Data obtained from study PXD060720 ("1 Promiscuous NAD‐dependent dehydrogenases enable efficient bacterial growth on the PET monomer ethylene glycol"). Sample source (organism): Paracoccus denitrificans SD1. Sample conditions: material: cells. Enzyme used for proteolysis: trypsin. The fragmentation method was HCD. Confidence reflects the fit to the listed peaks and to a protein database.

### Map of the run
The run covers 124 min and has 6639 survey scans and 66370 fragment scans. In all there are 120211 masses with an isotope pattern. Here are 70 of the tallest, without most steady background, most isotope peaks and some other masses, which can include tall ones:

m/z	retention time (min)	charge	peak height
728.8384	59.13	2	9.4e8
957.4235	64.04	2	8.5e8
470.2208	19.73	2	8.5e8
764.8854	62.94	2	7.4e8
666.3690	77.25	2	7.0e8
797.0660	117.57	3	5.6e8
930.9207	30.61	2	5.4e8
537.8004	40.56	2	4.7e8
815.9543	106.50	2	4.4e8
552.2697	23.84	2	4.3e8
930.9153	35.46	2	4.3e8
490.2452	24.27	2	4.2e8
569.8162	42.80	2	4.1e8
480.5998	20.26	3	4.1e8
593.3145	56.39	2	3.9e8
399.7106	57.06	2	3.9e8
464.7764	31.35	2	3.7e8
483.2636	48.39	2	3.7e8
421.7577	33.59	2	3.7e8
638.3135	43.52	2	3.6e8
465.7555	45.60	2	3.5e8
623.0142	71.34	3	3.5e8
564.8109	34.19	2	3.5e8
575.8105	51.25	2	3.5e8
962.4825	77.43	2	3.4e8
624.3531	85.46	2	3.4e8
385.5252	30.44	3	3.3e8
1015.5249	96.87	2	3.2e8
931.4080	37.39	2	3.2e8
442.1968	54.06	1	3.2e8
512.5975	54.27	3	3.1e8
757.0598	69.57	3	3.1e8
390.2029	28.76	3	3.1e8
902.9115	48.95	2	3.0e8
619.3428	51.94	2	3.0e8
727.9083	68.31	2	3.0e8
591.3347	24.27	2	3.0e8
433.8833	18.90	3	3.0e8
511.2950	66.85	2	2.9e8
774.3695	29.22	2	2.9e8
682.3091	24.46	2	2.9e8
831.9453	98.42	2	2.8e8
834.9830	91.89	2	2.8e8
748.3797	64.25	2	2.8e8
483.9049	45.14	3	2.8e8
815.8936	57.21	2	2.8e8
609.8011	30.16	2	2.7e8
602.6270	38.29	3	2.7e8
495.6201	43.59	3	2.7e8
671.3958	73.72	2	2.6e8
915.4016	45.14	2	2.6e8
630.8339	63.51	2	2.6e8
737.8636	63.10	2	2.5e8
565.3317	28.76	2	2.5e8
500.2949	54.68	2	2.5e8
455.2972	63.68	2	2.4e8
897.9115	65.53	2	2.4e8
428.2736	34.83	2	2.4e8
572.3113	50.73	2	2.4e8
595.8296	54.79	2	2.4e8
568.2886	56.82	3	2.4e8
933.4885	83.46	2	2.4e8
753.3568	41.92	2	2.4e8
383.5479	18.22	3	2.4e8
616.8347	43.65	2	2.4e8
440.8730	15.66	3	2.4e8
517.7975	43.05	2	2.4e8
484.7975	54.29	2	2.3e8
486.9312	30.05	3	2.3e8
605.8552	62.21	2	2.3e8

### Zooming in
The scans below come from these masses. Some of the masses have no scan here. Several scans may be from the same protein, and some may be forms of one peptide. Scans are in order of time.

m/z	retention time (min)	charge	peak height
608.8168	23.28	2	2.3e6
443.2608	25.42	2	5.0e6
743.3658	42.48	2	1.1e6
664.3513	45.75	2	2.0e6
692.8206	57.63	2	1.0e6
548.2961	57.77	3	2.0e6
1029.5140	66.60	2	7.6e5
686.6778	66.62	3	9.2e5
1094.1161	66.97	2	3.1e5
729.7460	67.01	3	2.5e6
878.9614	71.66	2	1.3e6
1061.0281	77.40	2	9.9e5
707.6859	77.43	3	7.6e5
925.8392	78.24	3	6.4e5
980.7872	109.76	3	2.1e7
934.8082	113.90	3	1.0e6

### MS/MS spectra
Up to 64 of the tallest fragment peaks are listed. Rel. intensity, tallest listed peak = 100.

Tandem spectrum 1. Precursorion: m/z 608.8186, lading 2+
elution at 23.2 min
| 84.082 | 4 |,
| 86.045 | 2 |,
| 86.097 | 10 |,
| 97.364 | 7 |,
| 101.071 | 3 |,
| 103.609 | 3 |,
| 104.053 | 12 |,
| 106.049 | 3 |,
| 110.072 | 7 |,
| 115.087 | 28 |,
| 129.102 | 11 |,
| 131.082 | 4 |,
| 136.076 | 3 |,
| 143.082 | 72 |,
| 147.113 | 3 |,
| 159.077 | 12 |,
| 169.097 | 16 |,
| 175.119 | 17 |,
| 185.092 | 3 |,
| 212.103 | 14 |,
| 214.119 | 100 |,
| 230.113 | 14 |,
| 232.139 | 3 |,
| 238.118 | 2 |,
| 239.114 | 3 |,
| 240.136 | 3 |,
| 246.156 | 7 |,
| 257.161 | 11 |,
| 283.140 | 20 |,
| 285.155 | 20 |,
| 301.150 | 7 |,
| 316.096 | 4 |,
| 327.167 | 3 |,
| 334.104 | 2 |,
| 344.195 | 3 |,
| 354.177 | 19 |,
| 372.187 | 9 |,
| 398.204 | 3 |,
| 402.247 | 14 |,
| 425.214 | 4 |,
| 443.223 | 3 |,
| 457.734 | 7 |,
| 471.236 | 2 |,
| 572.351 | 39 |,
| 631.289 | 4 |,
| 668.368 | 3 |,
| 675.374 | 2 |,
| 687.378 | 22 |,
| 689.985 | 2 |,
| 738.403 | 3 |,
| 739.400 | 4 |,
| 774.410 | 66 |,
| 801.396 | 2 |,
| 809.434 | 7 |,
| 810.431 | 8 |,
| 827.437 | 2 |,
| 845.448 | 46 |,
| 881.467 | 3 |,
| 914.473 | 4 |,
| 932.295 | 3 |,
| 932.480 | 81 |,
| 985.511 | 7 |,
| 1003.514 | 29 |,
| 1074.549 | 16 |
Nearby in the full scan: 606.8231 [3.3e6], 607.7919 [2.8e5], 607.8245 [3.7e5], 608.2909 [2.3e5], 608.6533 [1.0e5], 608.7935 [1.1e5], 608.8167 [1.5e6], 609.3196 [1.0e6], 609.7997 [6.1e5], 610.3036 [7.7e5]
Peak annotations: 175.119 y_1, 246.156 y_2, 402.247 y_4, 572.351 y_6, 687.378 y_7, 344.195 y_7^2+, 774.410 y_8, 845.448 y_9, 932.480 y_10, 1003.514 y_11, 1074.549 y_12, 143.082 b_2, 214.119 b_3, 285.155 b_4, 372.187 b_5, 443.223 b_6, 827.437 y_9-H2O, 914.473 y_10-H2O, 457.734 y_10-H2O^2+, 985.511 y_11-H2O, 354.177 b_5-H2O, 425.214 b_6-H2O, 115.087 a_2, 257.161 a_4, 131.082 int. AS-CO, 159.077 int. AS, 212.103 int. AAS-H2O, 230.113 int. AAS, 301.150 int. AAAS, 86.097 L/I immonium
Rank 1: AAAASASDGLGVAR [very high]
From: Transcriptional regulator, Fis family (Pden_3888, A1B8W0)

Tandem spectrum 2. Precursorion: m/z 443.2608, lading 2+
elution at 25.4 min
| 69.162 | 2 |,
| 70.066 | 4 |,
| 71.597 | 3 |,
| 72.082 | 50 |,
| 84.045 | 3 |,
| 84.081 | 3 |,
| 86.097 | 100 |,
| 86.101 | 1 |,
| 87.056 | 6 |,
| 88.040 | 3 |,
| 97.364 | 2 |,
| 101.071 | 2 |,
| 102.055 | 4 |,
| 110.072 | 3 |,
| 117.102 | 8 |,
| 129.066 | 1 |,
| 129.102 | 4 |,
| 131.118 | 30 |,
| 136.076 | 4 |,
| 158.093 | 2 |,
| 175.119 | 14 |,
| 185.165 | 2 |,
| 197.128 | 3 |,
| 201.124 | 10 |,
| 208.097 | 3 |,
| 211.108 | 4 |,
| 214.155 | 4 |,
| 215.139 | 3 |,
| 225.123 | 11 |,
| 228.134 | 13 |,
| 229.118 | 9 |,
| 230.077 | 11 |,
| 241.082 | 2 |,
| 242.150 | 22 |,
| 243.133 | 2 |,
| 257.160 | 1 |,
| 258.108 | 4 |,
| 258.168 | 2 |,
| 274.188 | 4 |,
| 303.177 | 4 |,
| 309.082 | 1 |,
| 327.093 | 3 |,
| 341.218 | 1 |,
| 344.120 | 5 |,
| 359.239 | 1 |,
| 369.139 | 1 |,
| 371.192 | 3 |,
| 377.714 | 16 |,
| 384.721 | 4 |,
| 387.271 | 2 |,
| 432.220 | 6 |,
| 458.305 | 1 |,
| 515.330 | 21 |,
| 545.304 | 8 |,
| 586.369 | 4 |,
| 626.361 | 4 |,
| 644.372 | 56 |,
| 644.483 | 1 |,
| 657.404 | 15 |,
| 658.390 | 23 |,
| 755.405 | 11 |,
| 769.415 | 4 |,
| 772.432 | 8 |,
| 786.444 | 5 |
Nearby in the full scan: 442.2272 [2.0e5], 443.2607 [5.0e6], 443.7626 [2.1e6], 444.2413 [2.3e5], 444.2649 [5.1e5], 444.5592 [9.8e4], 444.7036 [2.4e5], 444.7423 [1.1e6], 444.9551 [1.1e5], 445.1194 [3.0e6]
Peak annotations: 175.119 y_1, 359.239 y_3, 458.305 y_4, 586.369 y_6, 657.404 y_7, 786.444 y_8, 229.118 b_2, 158.093 y_1-NH3, 769.415 y_8-NH3, 384.721 y_8-H2O^2+, 211.108 b_2-H2O, 201.124 a_2, 228.134 int. GAV, 258.108 int. EAG, 341.218 int. GAVL, 72.082 V immonium, 84.045 E-H2O immonium, 86.097 L/I immonium, 102.055 E immonium
Rank 1: VEAGAVLAR [moderate] or VEAAGVLAR [very low]
From: Transcriptional regulator, Fis family (Pden_3888, A1B8W0), if the peptide is right
Probably mixed in: LQEAGLVR [z=2] - 242.150 b_2, 274.188 y_2, 371.192 b_3, 387.271 y_3, 515.330 y_5, 644.372 y_6, 772.432 y_7

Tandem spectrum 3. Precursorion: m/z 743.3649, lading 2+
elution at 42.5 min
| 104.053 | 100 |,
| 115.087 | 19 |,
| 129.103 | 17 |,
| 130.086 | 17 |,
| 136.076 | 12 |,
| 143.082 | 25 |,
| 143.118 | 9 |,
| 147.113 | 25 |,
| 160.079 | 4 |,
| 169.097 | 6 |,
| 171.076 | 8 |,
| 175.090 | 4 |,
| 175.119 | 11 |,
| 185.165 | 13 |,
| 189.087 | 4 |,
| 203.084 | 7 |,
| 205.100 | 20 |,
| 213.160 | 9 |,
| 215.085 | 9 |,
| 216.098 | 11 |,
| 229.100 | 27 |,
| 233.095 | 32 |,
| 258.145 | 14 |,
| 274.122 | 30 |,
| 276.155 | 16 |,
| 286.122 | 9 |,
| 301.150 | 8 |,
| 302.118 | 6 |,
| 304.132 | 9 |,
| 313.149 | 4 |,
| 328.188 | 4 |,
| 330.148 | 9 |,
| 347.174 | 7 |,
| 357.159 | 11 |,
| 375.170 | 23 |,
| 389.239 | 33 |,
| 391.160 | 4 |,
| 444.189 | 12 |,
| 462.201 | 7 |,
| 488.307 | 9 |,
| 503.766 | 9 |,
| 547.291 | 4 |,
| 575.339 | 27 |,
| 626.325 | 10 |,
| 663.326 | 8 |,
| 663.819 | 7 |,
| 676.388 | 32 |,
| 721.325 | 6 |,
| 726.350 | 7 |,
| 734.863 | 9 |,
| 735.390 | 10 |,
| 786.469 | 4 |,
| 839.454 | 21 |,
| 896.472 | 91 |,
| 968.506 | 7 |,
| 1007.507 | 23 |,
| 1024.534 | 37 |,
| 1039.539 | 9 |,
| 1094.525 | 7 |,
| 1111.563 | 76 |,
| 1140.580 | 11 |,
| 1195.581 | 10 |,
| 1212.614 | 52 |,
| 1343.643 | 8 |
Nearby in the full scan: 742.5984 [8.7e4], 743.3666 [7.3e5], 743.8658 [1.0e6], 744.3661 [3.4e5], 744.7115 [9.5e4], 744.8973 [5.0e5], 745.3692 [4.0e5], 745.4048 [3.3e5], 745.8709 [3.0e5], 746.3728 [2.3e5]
Peak annotations: 147.113 y_1, 276.155 y_2, 389.239 y_3, 488.307 y_4, 575.339 y_5, 676.388 y_6, 839.454 y_7, 896.472 y_8, 1024.534 y_9, 1111.563 y_10, 1212.614 y_11, 1343.643 y_12, 143.082 b_2, 274.122 b_3, 375.170 b_4, 462.201 b_5, 129.103 y_1-H2O, 130.086 y_1-NH3, 258.145 y_2-H2O, 1007.507 y_9-NH3, 503.766 y_9-H2O^2+, 1195.581 y_11-NH3, 663.326 y_12-H2O^2+, 663.819 y_12-NH3^2+, 357.159 b_4-H2O, 444.189 b_5-H2O, 115.087 a_2, 347.174 a_4, 171.076 int. TS-H2O, 175.090 int. AM-CO, 185.165 int. VL-CO, 189.087 int. TS, 203.084 int. AM, 205.100 int. MT-CO, 213.160 int. VL, 215.085 int. MT-H2O, 216.098 int. SQ, 233.095 int. MT, 286.122 int. AMT-H2O, 304.132 int. AMT, 104.053 M immonium, 136.076 Y immonium
Rank 1: AAMTSQGYTSVLEK [very high]
From: ErfK/YbiS/YcfS/YnhG family protein (Pden_2106, A1B3V4)

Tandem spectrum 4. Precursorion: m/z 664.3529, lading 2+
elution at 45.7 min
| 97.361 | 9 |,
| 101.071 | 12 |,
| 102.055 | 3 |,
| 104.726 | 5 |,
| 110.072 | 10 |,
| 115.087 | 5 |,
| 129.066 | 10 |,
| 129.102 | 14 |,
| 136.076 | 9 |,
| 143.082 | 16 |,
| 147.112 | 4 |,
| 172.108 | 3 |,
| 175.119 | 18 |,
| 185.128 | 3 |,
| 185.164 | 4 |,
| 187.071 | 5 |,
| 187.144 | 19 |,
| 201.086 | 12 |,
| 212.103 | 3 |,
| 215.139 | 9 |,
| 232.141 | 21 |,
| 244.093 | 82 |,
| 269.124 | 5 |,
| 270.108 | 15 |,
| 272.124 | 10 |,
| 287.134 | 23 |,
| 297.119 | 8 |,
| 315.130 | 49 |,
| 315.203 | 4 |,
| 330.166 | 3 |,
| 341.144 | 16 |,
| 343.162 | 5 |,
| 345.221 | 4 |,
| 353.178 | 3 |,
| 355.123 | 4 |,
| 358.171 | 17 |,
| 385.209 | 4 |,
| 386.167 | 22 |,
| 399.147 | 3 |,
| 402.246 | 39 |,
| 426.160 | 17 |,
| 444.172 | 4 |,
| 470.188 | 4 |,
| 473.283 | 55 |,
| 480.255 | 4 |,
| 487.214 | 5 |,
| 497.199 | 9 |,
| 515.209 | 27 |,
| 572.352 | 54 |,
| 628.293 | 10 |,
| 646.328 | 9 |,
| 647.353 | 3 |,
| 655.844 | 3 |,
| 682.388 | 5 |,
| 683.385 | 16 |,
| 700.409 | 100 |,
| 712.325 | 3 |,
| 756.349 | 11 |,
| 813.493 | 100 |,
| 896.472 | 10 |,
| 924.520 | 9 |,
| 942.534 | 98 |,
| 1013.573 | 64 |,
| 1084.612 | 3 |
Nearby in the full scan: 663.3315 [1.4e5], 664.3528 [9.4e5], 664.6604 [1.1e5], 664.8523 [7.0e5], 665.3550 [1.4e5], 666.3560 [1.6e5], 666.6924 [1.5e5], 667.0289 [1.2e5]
Peak annotations: 175.119 y_1, 232.141 y_2, 345.221 y_3, 402.246 y_4, 473.283 y_5, 572.352 y_6, 700.409 y_7, 813.493 y_8, 942.534 y_9, 1013.573 y_10, 1084.612 y_11, 129.066 b_2, 244.093 b_3, 315.130 b_4, 386.167 b_5, 515.209 b_6, 628.293 b_7, 756.349 b_8, 683.385 y_7-NH3, 924.520 y_9-H2O, 297.119 b_4-H2O, 497.199 b_6-H2O, 101.071 a_2, 287.134 a_4, 358.171 a_5, 487.214 a_6, 655.844 p-NH3^2+, 115.087 int. AA-CO, 143.082 int. AA, 187.071 int. DA, 201.086 int. AE, 272.124 int. AAE, 385.209 int. AAEI, 102.055 E immonium
Rank 1: AGDAAEIQVAGLGR [very high]
From: Transcriptional regulator, Fis family (Pden_3888, A1B8W0)

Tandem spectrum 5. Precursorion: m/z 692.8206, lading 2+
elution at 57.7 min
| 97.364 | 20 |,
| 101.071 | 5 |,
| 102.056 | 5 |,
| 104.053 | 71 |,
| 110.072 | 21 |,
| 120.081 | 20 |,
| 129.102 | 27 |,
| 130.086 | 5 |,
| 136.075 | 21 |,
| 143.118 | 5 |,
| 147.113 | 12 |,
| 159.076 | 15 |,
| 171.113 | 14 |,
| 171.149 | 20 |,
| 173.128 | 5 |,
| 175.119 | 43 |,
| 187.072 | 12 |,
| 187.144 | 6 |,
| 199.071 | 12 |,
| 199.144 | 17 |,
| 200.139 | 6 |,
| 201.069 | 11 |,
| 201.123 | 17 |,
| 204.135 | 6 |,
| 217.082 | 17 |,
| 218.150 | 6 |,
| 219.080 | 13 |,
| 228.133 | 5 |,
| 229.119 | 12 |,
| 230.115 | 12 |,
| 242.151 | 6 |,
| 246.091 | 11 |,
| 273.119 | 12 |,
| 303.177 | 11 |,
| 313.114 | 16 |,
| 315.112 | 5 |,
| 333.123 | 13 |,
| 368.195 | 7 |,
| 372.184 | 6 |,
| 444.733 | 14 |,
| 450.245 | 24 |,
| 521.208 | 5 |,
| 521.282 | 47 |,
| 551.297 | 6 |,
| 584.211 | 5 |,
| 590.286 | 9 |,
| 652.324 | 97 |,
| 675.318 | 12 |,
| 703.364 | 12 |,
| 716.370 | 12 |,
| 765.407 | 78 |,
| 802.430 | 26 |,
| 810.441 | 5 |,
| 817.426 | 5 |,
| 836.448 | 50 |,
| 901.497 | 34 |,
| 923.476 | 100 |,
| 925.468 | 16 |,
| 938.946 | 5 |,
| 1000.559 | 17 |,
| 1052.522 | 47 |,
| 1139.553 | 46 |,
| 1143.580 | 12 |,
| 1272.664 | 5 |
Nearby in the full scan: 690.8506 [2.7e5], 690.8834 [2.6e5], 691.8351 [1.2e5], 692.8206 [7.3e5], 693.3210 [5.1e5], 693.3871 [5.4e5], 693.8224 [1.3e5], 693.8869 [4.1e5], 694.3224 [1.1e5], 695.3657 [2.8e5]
Peak annotations: 175.119 y_1, 303.177 y_2, 450.245 y_3, 521.282 y_4, 652.324 y_5, 765.407 y_6, 836.448 y_7, 923.476 y_8, 1052.522 y_9, 1139.553 y_10, 246.091 b_3, 333.123 b_4, 315.112 b_4-H2O, 159.076 int. SA, 199.071 int. SE-H2O, 201.069 int. MS-H2O, 217.082 int. SE, 219.080 int. MS, 101.071 Q immonium, 102.056 E immonium, 104.053 M immonium, 120.081 F immonium
Rank 1: GGMSESAIMAFQR [very high]
From: ErfK/YbiS/YcfS/YnhG family protein (Pden_2106, A1B3V4)

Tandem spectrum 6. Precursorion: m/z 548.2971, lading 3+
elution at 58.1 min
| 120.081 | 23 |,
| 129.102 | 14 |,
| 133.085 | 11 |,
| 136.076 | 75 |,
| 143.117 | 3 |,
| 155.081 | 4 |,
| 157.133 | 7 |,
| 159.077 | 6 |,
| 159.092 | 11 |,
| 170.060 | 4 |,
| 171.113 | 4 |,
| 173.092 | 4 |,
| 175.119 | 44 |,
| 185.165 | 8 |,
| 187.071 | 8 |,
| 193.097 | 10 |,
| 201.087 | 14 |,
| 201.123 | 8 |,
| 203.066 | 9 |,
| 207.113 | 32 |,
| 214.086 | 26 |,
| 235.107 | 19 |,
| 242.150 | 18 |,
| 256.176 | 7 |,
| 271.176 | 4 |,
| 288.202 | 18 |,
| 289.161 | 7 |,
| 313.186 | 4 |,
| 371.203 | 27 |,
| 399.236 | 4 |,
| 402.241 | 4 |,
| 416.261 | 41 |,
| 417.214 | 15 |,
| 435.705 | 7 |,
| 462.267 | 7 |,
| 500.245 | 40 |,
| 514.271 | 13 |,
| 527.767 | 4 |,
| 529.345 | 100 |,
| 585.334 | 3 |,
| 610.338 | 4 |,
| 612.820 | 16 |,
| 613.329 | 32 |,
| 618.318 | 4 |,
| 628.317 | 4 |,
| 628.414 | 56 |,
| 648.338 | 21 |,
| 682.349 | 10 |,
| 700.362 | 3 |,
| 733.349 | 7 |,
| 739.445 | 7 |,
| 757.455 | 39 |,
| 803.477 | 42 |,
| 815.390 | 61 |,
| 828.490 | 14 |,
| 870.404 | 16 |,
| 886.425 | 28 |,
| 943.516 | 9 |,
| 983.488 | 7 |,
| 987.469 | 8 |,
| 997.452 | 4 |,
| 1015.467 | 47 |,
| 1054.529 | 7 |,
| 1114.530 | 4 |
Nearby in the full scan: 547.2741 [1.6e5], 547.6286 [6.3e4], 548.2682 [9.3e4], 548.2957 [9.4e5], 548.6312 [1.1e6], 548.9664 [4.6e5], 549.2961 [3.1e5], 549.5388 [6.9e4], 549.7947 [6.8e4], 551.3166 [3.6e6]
Peak annotations: none
Rank 1: none found

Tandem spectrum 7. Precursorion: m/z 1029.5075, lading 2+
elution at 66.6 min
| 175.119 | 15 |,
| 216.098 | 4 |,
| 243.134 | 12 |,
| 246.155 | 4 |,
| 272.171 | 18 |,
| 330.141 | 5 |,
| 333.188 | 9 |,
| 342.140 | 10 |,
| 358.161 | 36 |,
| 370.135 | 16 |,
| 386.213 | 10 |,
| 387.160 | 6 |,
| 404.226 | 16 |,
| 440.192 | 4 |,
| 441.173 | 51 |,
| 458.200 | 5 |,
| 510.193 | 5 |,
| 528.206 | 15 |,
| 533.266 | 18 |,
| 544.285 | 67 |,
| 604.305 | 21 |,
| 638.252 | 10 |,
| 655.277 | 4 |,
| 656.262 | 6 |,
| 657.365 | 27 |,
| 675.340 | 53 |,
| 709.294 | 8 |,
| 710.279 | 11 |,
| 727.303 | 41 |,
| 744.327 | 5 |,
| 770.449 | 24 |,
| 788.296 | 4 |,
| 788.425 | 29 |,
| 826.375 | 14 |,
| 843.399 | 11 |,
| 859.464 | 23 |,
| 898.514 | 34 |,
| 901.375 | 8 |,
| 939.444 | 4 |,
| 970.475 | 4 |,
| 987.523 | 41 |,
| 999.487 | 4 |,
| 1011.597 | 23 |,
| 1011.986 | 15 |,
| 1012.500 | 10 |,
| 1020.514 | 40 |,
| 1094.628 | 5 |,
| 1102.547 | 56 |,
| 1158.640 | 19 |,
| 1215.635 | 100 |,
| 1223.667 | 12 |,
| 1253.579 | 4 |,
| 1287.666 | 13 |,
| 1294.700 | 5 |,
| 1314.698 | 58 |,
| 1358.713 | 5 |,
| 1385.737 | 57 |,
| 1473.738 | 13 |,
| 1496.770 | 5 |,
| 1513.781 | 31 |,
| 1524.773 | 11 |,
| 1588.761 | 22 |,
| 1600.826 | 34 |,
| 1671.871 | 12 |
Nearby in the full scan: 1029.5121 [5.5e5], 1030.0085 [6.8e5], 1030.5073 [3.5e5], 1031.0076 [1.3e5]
Peak annotations: 175.119 y_1, 246.155 y_2, 333.188 y_3, 404.226 y_4, 533.266 y_5, 604.305 y_6, 675.340 y_7, 788.425 y_8, 859.464 y_9, 987.523 y_10, 1102.547 y_11, 1215.635 y_12, 1314.698 y_13, 1385.737 y_14, 1513.781 y_15, 1600.826 y_16, 1671.871 y_17, 216.098 b_2, 387.160 b_4, 458.200 b_5, 744.327 b_8, 843.399 b_9, 386.213 y_4-H2O, 1496.770 y_15-NH3, 370.135 b_4-NH3, 440.192 b_5-H2O, 441.173 b_5-NH3, 528.206 b_6-NH3, 655.277 b_7-H2O, 656.262 b_7-NH3, 727.303 b_8-NH3, 826.375 b_9-NH3, 939.444 b_10-NH3, 1253.579 b_13-NH3, 1020.514 p-H2O^2+, 330.141 int. SGNA
Rank 1: QSGNASQAVLDQAIAAEASAR [high]
From: Transcriptional regulator, Fis family (Pden_3888, A1B8W0)

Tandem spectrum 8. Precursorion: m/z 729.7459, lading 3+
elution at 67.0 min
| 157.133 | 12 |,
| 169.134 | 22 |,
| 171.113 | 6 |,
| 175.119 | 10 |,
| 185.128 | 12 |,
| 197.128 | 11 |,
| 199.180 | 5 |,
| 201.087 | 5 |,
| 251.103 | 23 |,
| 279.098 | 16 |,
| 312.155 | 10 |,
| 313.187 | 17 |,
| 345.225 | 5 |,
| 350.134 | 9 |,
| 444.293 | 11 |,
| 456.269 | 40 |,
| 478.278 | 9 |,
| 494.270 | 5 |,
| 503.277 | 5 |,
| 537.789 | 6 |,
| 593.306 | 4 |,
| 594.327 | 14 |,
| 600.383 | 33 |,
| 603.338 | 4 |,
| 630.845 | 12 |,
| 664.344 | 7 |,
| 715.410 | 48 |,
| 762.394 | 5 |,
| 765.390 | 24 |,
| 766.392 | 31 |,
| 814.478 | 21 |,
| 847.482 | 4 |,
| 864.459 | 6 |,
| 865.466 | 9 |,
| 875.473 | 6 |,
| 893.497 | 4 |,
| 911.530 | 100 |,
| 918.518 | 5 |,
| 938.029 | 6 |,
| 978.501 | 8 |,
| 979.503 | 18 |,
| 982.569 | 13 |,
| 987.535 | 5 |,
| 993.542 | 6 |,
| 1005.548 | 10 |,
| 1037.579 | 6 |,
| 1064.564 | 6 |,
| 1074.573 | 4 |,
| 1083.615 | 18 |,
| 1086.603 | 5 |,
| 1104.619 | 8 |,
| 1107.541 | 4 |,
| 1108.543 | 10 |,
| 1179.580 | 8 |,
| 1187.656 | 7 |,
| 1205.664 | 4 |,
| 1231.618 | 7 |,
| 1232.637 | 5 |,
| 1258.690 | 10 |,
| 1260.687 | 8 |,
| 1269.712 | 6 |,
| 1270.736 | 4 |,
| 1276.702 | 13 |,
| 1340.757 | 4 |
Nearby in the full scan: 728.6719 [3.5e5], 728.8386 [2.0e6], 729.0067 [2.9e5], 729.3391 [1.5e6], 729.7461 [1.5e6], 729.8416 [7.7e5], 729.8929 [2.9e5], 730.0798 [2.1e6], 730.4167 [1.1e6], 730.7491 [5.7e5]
Peak annotations: 175.119 y_1, 345.225 y_3, 444.293 y_4, 600.383 y_6, 715.410 y_7, 814.478 y_8, 911.530 y_9, 456.269 y_9^2+, 982.569 y_10, 1083.615 y_11, 1269.712 y_13, 1340.757 y_14, 938.029 y_19^2+, 1037.579 y_21^2+, 185.128 b_2, 313.187 b_3, 847.482 b_8, 918.518 b_9, 1005.548 b_10, 503.277 b_10^2+, 1104.619 b_11, 1205.664 b_12, 603.338 b_12^2+, 1276.702 b_13, 993.542 y_20-NH3^2+, 987.535 b_10-H2O, 494.270 b_10-H2O^2+, 1086.603 b_11-H2O, 1187.656 b_12-H2O, 594.327 b_12-H2O^2+, 1258.690 b_13-H2O, 157.133 a_2, 169.134 int. PV-CO, 171.113 int. LG, 197.128 int. PV, 312.155 int. PVD
Rank 1: IAQLNLGHASVTAPVDGVVVAR [very high]
From: Transcriptional regulator, Fis family (Pden_3888, A1B8W0)
Probably mixed in: DYAENVTADFGVR [z=2] - 279.098 b_2, 350.134 b_3, 478.278 y_4, 593.306 y_5, 664.344 y_6, 765.390 y_7, 864.459 y_8, 978.501 y_9, 1107.541 y_10

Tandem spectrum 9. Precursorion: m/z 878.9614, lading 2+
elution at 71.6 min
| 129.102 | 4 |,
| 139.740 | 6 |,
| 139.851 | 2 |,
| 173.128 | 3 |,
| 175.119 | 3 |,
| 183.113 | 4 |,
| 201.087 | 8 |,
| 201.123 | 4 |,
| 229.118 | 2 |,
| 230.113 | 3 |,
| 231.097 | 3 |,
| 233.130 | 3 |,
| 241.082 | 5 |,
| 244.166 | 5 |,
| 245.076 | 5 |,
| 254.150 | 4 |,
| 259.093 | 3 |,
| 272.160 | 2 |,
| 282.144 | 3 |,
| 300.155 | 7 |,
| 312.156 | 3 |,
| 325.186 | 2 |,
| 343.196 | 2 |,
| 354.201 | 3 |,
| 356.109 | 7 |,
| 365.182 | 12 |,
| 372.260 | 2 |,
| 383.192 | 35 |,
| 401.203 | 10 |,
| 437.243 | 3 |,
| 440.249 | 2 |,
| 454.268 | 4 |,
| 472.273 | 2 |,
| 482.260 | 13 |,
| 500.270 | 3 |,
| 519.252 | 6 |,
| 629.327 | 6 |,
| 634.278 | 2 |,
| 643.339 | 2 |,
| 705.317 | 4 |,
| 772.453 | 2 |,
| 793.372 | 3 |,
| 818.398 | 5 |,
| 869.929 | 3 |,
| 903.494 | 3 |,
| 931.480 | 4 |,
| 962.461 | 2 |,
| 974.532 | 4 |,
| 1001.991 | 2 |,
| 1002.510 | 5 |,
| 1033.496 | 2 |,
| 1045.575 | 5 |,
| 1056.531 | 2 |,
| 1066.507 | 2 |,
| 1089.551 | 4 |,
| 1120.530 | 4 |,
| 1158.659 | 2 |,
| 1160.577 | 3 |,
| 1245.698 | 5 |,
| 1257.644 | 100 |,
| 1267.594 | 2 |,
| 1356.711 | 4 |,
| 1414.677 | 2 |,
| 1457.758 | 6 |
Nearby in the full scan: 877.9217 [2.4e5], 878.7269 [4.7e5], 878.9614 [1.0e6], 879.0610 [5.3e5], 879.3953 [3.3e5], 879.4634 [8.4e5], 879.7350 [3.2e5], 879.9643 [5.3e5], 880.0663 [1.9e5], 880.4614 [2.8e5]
Peak annotations: 175.119 y_1, 519.252 y_5, 634.278 y_6, 705.317 y_7, 818.398 y_8, 931.480 y_9, 1089.551 y_11, 1257.644 y_13, 629.327 y_13^2+, 1356.711 y_14, 1457.758 y_15, 201.087 b_2, 300.155 b_3, 401.203 b_4, 500.270 b_5, 282.144 b_3-H2O, 383.192 b_4-H2O, 482.260 b_5-H2O, 272.160 a_3, 472.273 a_5, 173.128 int. VT-CO, 183.113 int. VT-H2O, 201.123 int. VT, 230.113 int. ASA, 343.196 int. ASAI, 440.249 int. PASAI
Rank 1: EAVTVPASAILADASGER [high]
From: Transcriptional regulator, Fis family (Pden_3888, A1B8W0)
Probably mixed in: EEDEEDDDGQNLSLAAMEASLKPK [z=3] - 244.166 y_2, 259.093 b_2, 372.260 y_3, 772.453 y_7, 903.494 y_8, 974.532 y_9, 1045.575 y_10, 1158.659 y_11

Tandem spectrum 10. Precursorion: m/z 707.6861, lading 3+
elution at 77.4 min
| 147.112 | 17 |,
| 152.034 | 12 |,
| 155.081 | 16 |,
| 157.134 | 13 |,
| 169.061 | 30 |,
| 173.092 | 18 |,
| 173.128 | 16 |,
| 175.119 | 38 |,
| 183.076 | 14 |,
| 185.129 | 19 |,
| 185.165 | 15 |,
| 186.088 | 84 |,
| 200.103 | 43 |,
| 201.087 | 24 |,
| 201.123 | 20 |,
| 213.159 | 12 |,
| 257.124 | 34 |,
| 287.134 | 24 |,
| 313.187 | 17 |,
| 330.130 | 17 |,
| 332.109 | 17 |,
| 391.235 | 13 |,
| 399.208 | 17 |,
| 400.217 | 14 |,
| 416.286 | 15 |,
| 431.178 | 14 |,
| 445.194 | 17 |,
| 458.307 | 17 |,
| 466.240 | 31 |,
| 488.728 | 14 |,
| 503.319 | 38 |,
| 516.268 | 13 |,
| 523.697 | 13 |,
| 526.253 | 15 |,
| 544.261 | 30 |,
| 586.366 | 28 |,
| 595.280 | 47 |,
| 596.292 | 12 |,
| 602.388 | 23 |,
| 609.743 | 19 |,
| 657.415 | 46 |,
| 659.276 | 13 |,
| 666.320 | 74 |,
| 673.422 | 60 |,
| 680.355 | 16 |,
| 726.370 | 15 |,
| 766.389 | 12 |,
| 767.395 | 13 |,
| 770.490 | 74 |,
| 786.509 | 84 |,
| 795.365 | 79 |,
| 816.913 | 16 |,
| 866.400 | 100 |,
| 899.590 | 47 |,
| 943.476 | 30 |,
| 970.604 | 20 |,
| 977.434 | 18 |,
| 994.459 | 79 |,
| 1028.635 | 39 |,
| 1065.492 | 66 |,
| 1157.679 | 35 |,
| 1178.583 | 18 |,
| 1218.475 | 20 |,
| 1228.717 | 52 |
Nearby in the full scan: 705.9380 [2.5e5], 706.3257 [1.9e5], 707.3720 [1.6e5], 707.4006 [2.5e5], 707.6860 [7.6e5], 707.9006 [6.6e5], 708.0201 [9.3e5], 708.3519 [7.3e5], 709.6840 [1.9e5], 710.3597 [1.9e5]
Peak annotations: 175.119 y_1, 466.240 y_3, 595.280 y_4, 666.320 y_5, 795.365 y_6, 866.400 y_7, 994.459 y_8, 1065.492 y_9, 1178.583 y_10, 201.123 b_2, 445.194 b_4, 544.261 b_5, 943.476 b_9, 977.434 y_8-NH3, 488.728 y_8-H2O^2+, 526.253 b_5-H2O, 726.370 b_7-H2O, 173.128 a_2, 516.268 a_5, 287.134 int. SAQ, 313.187 int. AQL, 330.130 int. EAE, 332.109 int. SED, 400.217 int. LSAQ, 431.178 int. SEDV
Rank 1: LSEDVLSAQLAQAEAEYQR [very high]
From: Transcriptional regulator, Fis family (Pden_3888, A1B8W0)
Probably mixed in: GQAEEIIAVSIGVK [z=2] - 147.112 y_1, 186.088 b_2, 257.124 b_3, 416.286 y_4, 503.319 y_5, 602.388 y_6, 673.422 y_7, 786.509 y_8, 899.590 y_9, 1028.635 y_10, 1157.679 y_11, 1228.717 y_12

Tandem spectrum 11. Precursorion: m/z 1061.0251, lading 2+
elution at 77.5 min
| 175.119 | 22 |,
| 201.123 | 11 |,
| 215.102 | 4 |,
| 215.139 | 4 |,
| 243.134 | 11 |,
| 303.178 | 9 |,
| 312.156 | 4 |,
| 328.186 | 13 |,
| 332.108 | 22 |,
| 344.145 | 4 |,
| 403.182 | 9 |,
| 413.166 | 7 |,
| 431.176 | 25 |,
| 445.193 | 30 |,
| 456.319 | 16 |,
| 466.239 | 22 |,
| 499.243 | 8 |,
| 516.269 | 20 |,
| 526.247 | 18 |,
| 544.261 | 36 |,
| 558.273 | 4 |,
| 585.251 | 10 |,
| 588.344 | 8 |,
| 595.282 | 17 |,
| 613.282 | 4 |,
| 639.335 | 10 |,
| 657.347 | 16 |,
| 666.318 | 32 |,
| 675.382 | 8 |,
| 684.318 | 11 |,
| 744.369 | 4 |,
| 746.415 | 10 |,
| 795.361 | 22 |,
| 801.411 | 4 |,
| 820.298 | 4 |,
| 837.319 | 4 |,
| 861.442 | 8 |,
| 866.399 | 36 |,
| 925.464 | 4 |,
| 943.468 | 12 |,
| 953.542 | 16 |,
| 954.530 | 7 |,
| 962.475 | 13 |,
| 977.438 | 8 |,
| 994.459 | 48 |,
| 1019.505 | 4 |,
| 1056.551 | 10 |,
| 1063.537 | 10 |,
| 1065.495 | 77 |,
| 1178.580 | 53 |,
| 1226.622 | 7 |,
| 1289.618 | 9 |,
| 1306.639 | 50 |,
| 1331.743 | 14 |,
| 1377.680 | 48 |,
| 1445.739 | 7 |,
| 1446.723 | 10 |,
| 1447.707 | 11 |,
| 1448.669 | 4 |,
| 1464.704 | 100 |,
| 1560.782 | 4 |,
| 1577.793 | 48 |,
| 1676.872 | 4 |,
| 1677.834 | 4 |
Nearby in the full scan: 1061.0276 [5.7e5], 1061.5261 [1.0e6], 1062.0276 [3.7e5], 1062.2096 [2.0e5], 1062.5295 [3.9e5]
Same neutral mass as scan 10, in a different charge state and at about the same time. Shared peaks include scan 10's y_3, y_4, y_5, y_6, y_7, y_8, y_9 and y_10.
Peak annotations: 175.119 y_1, 303.178 y_2, 466.239 y_3, 595.282 y_4, 666.318 y_5, 795.361 y_6, 866.399 y_7, 994.459 y_8, 1065.495 y_9, 1178.580 y_10, 1306.639 y_11, 1377.680 y_12, 1464.704 y_13, 1577.793 y_14, 1676.872 y_15, 201.123 b_2, 445.193 b_4, 544.261 b_5, 657.347 b_6, 744.369 b_7, 943.468 b_9, 1056.551 b_10, 977.438 y_8-NH3, 1289.618 y_11-NH3, 312.156 b_3-H2O, 526.247 b_5-H2O, 639.335 b_6-H2O, 925.464 b_9-H2O, 516.269 a_5, 215.102 int. DV, 328.186 int. DVL, 332.108 int. SED, 344.145 int. EDV, 431.176 int. SEDV
Rank 1: LSEDVLSAQLAQAEAEYQR [very high]
From: Transcriptional regulator, Fis family (Pden_3888, A1B8W0)

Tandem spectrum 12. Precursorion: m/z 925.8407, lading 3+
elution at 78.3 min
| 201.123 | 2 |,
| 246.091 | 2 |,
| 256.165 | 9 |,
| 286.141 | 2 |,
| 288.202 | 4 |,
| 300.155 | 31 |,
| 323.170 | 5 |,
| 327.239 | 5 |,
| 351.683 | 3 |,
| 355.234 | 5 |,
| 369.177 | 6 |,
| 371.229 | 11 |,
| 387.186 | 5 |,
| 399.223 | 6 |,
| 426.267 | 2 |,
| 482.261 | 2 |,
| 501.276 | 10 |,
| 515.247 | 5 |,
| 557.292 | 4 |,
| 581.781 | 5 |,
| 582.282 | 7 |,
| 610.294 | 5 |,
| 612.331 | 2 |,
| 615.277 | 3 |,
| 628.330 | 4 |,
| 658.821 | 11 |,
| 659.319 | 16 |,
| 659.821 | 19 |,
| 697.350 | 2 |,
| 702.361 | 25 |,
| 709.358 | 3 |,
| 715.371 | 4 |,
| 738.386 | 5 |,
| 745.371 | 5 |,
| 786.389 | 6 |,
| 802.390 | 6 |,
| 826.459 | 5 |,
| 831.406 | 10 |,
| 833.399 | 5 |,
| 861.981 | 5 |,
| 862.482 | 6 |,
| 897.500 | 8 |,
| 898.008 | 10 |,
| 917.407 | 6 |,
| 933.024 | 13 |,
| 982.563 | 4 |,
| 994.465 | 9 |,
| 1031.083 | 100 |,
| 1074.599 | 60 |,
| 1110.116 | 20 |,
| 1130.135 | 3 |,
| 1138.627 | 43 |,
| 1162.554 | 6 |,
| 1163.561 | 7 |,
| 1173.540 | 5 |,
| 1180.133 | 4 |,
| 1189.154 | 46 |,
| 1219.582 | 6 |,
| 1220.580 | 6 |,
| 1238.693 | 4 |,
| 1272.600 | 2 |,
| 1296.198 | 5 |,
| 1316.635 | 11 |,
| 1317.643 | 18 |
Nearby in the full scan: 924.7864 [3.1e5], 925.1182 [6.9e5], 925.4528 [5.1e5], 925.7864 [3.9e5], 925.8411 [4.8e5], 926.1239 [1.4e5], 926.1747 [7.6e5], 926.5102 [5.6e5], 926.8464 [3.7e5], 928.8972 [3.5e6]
Peak annotations: 826.459 y_17^2+, 861.981 y_18^2+, 897.500 y_19^2+, 933.024 y_20^2+, 982.563 y_21^2+, 1031.083 y_22^2+, 1074.599 y_23^2+, 1110.116 y_24^2+, 1138.627 y_25^2+, 1189.154 y_26^2+, 1238.693 y_27^2+, 1296.198 y_28^2+, 300.155 b_3, 399.223 b_4, 557.292 b_6, 628.330 b_7, 715.371 b_8, 1180.133 y_26-H2O^2+, 482.261 b_5-H2O, 697.350 b_8-H2O, 371.229 a_4, 201.123 int. VT, 286.141 int. ADV, 387.186 int. ADVT, 862.482 y_18^2+ isotope, 898.008 y_19^2+ isotope
Rank 1: IADVTGASPVAAATQTAAVAAIAGTRPPAR [high]
From: ErfK/YbiS/YcfS/YnhG family protein (Pden_2106, A1B3V4)
Probably mixed in: VVGVVAGEMGLNADGSPGPAYEPGMELR [z=3] - 256.165 b_3, 288.202 y_2, 355.234 b_4, 702.361 y_6, 831.406 y_7, 994.465 y_8, 1162.554 y_10, 1219.582 y_11, 1316.635 y_12

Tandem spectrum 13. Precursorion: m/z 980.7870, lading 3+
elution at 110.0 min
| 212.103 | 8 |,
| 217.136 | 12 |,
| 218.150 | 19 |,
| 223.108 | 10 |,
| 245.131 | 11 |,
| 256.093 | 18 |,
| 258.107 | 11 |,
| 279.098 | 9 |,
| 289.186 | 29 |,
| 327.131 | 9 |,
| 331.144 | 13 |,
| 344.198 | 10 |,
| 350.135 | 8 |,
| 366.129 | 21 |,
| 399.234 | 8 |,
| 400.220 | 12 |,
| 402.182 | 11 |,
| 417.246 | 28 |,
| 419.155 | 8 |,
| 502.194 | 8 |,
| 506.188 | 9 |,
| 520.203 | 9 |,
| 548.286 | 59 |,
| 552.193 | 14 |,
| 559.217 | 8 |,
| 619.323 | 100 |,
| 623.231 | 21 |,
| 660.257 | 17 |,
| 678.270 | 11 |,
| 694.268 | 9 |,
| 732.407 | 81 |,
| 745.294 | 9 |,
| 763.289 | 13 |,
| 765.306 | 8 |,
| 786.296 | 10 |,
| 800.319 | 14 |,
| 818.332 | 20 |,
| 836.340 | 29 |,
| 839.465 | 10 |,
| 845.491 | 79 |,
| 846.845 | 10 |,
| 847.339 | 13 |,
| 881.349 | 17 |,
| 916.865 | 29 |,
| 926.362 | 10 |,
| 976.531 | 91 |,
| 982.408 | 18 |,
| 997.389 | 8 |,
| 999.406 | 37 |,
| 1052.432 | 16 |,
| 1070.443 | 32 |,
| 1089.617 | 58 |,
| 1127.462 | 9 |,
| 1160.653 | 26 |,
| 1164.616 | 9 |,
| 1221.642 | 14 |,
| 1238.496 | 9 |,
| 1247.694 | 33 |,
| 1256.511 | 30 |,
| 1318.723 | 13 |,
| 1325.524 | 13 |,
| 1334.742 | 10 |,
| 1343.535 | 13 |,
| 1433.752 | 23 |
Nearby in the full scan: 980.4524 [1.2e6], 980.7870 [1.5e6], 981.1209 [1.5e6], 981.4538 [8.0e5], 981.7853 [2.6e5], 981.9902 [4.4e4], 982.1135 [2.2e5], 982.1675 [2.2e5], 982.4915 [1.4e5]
Peak annotations: none
Rank 1: no reliable match
Several fragments fit a peptide of similar m/z: EAGFDGTSAYAGESYDASALMLLAMQAAK [z=3] - 218.150 y_2, 258.107 b_3, 289.186 y_3, 417.246 y_4, 520.203 b_5, 548.286 y_5, 619.323 y_6, 678.270 b_7, 732.407 y_7, 765.306 b_8, 836.340 b_9, 845.491 y_8, 976.531 y_9, 999.406 b_10, 1070.443 b_11, 1089.617 y_10, 1127.462 b_12, 1160.653 y_11, 1256.511 b_13, 1318.723 y_13, 1343.535 b_14, 1433.752 y_14

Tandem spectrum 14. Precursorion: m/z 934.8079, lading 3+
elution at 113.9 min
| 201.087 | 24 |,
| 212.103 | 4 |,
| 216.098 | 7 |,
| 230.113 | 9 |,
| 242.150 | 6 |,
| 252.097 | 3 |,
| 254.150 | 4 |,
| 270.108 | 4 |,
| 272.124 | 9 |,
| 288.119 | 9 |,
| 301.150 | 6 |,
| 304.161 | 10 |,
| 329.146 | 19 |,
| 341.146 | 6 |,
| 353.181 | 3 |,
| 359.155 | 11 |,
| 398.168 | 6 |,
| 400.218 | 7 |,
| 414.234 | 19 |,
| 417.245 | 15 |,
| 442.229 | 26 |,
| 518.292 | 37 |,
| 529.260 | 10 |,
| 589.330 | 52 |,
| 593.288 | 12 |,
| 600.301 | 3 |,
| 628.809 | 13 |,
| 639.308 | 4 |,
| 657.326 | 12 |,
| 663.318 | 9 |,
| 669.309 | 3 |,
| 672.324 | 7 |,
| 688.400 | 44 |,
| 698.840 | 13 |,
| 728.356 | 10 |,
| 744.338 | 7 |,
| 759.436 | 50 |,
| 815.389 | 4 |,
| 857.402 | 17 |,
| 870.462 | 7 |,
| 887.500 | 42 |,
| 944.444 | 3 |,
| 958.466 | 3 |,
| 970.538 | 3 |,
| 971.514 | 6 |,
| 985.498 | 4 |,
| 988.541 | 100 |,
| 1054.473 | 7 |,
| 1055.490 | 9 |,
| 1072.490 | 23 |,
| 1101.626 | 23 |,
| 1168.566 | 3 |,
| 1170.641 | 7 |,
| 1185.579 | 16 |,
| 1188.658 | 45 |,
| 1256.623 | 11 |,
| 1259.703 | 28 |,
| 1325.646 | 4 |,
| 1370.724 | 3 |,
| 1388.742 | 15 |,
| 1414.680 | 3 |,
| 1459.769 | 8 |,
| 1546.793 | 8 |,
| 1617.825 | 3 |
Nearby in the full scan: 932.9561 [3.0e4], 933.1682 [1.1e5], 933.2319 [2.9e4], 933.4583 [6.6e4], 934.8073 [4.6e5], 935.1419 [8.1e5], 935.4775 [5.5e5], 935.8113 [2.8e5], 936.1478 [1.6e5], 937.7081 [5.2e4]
Peak annotations: 304.161 y_2, 417.245 y_3, 518.292 y_4, 589.330 y_5, 688.400 y_6, 759.436 y_7, 887.500 y_8, 988.541 y_9, 1101.626 y_10, 1188.658 y_11, 1259.703 y_12, 1388.742 y_13, 1459.769 y_14, 1546.793 y_15, 1617.825 y_16, 201.087 b_2, 272.124 b_3, 329.146 b_4, 442.229 b_5, 529.260 b_6, 657.326 b_7, 728.356 b_8, 857.402 b_9, 1072.490 b_11, 1185.579 b_12, 1256.623 b_13, 1414.680 b_15, 400.218 y_3-NH3, 870.462 y_8-NH3, 970.538 y_9-H2O, 971.514 y_9-NH3, 1170.641 y_11-H2O, 1370.724 y_13-H2O, 639.308 b_7-H2O, 1054.473 b_11-H2O, 1325.646 b_14-H2O, 301.150 a_4, 414.234 a_5, 212.103 int. TQ-H2O, 216.098 int. SQ, 230.113 int. TQ, 242.150 int. QI, 270.108 int. AES-H2O, 288.119 int. AES, 359.155 int. ASAE
Rank 1: AEAGISQAESQIASAEASLTQAVATLER [very high]
From: Transcriptional regulator, Fis family (Pden_3888, A1B8W0)

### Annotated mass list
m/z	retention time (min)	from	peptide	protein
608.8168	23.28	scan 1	AAAASASDGLGVAR	Transcriptional regulator, Fis family (A1B8W0)
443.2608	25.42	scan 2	VEAGAVLAR (uncertain)	Transcriptional regulator, Fis family (A1B8W0), if the peptide is right
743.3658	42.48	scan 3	AAMTSQGYTSVLEK	ErfK/YbiS/YcfS/YnhG family protein (A1B3V4)
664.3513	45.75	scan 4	AGDAAEIQVAGLGR	Transcriptional regulator, Fis family (A1B8W0)
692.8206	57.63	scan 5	GGMSESAIMAFQR	ErfK/YbiS/YcfS/YnhG family protein (A1B3V4)
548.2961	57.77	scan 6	unknown	-
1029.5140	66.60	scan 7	QSGNASQAVLDQAIAAEASAR	Transcriptional regulator, Fis family (A1B8W0)
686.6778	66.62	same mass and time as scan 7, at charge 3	QSGNASQAVLDQAIAAEASAR	Transcriptional regulator, Fis family (A1B8W0)
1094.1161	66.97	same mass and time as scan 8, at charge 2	IAQLNLGHASVTAPVDGVVVAR	Transcriptional regulator, Fis family (A1B8W0)
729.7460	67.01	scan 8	IAQLNLGHASVTAPVDGVVVAR	Transcriptional regulator, Fis family (A1B8W0)
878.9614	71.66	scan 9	EAVTVPASAILADASGER	Transcriptional regulator, Fis family (A1B8W0)
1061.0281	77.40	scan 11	LSEDVLSAQLAQAEAEYQR	Transcriptional regulator, Fis family (A1B8W0)
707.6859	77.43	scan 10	LSEDVLSAQLAQAEAEYQR	Transcriptional regulator, Fis family (A1B8W0)
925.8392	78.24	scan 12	IADVTGASPVAAATQTAAVAAIAGTRPPAR	ErfK/YbiS/YcfS/YnhG family protein (A1B3V4)
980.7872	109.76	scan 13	unknown	-
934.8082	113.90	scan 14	AEAGISQAESQIASAEASLTQAVATLER	Transcriptional regulator, Fis family (A1B8W0)

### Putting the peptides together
- Scans 1, 4, 7, 8, 9, 10, 11 and 14: 7 peptides of Transcriptional regulator, Fis family (Pden_3888, A1B8W0). These scans cover residues 99-145, 151-185, 197-218, 258-271 and 318-335 of its 389 residues. Scan 2 may belong here too.
- Scans 3, 5 and 12: 3 peptides of ErfK/YbiS/YcfS/YnhG family protein (Pden_2106, A1B3V4). These scans cover residues 102-114, 166-179 and 360-389 of its 493 residues.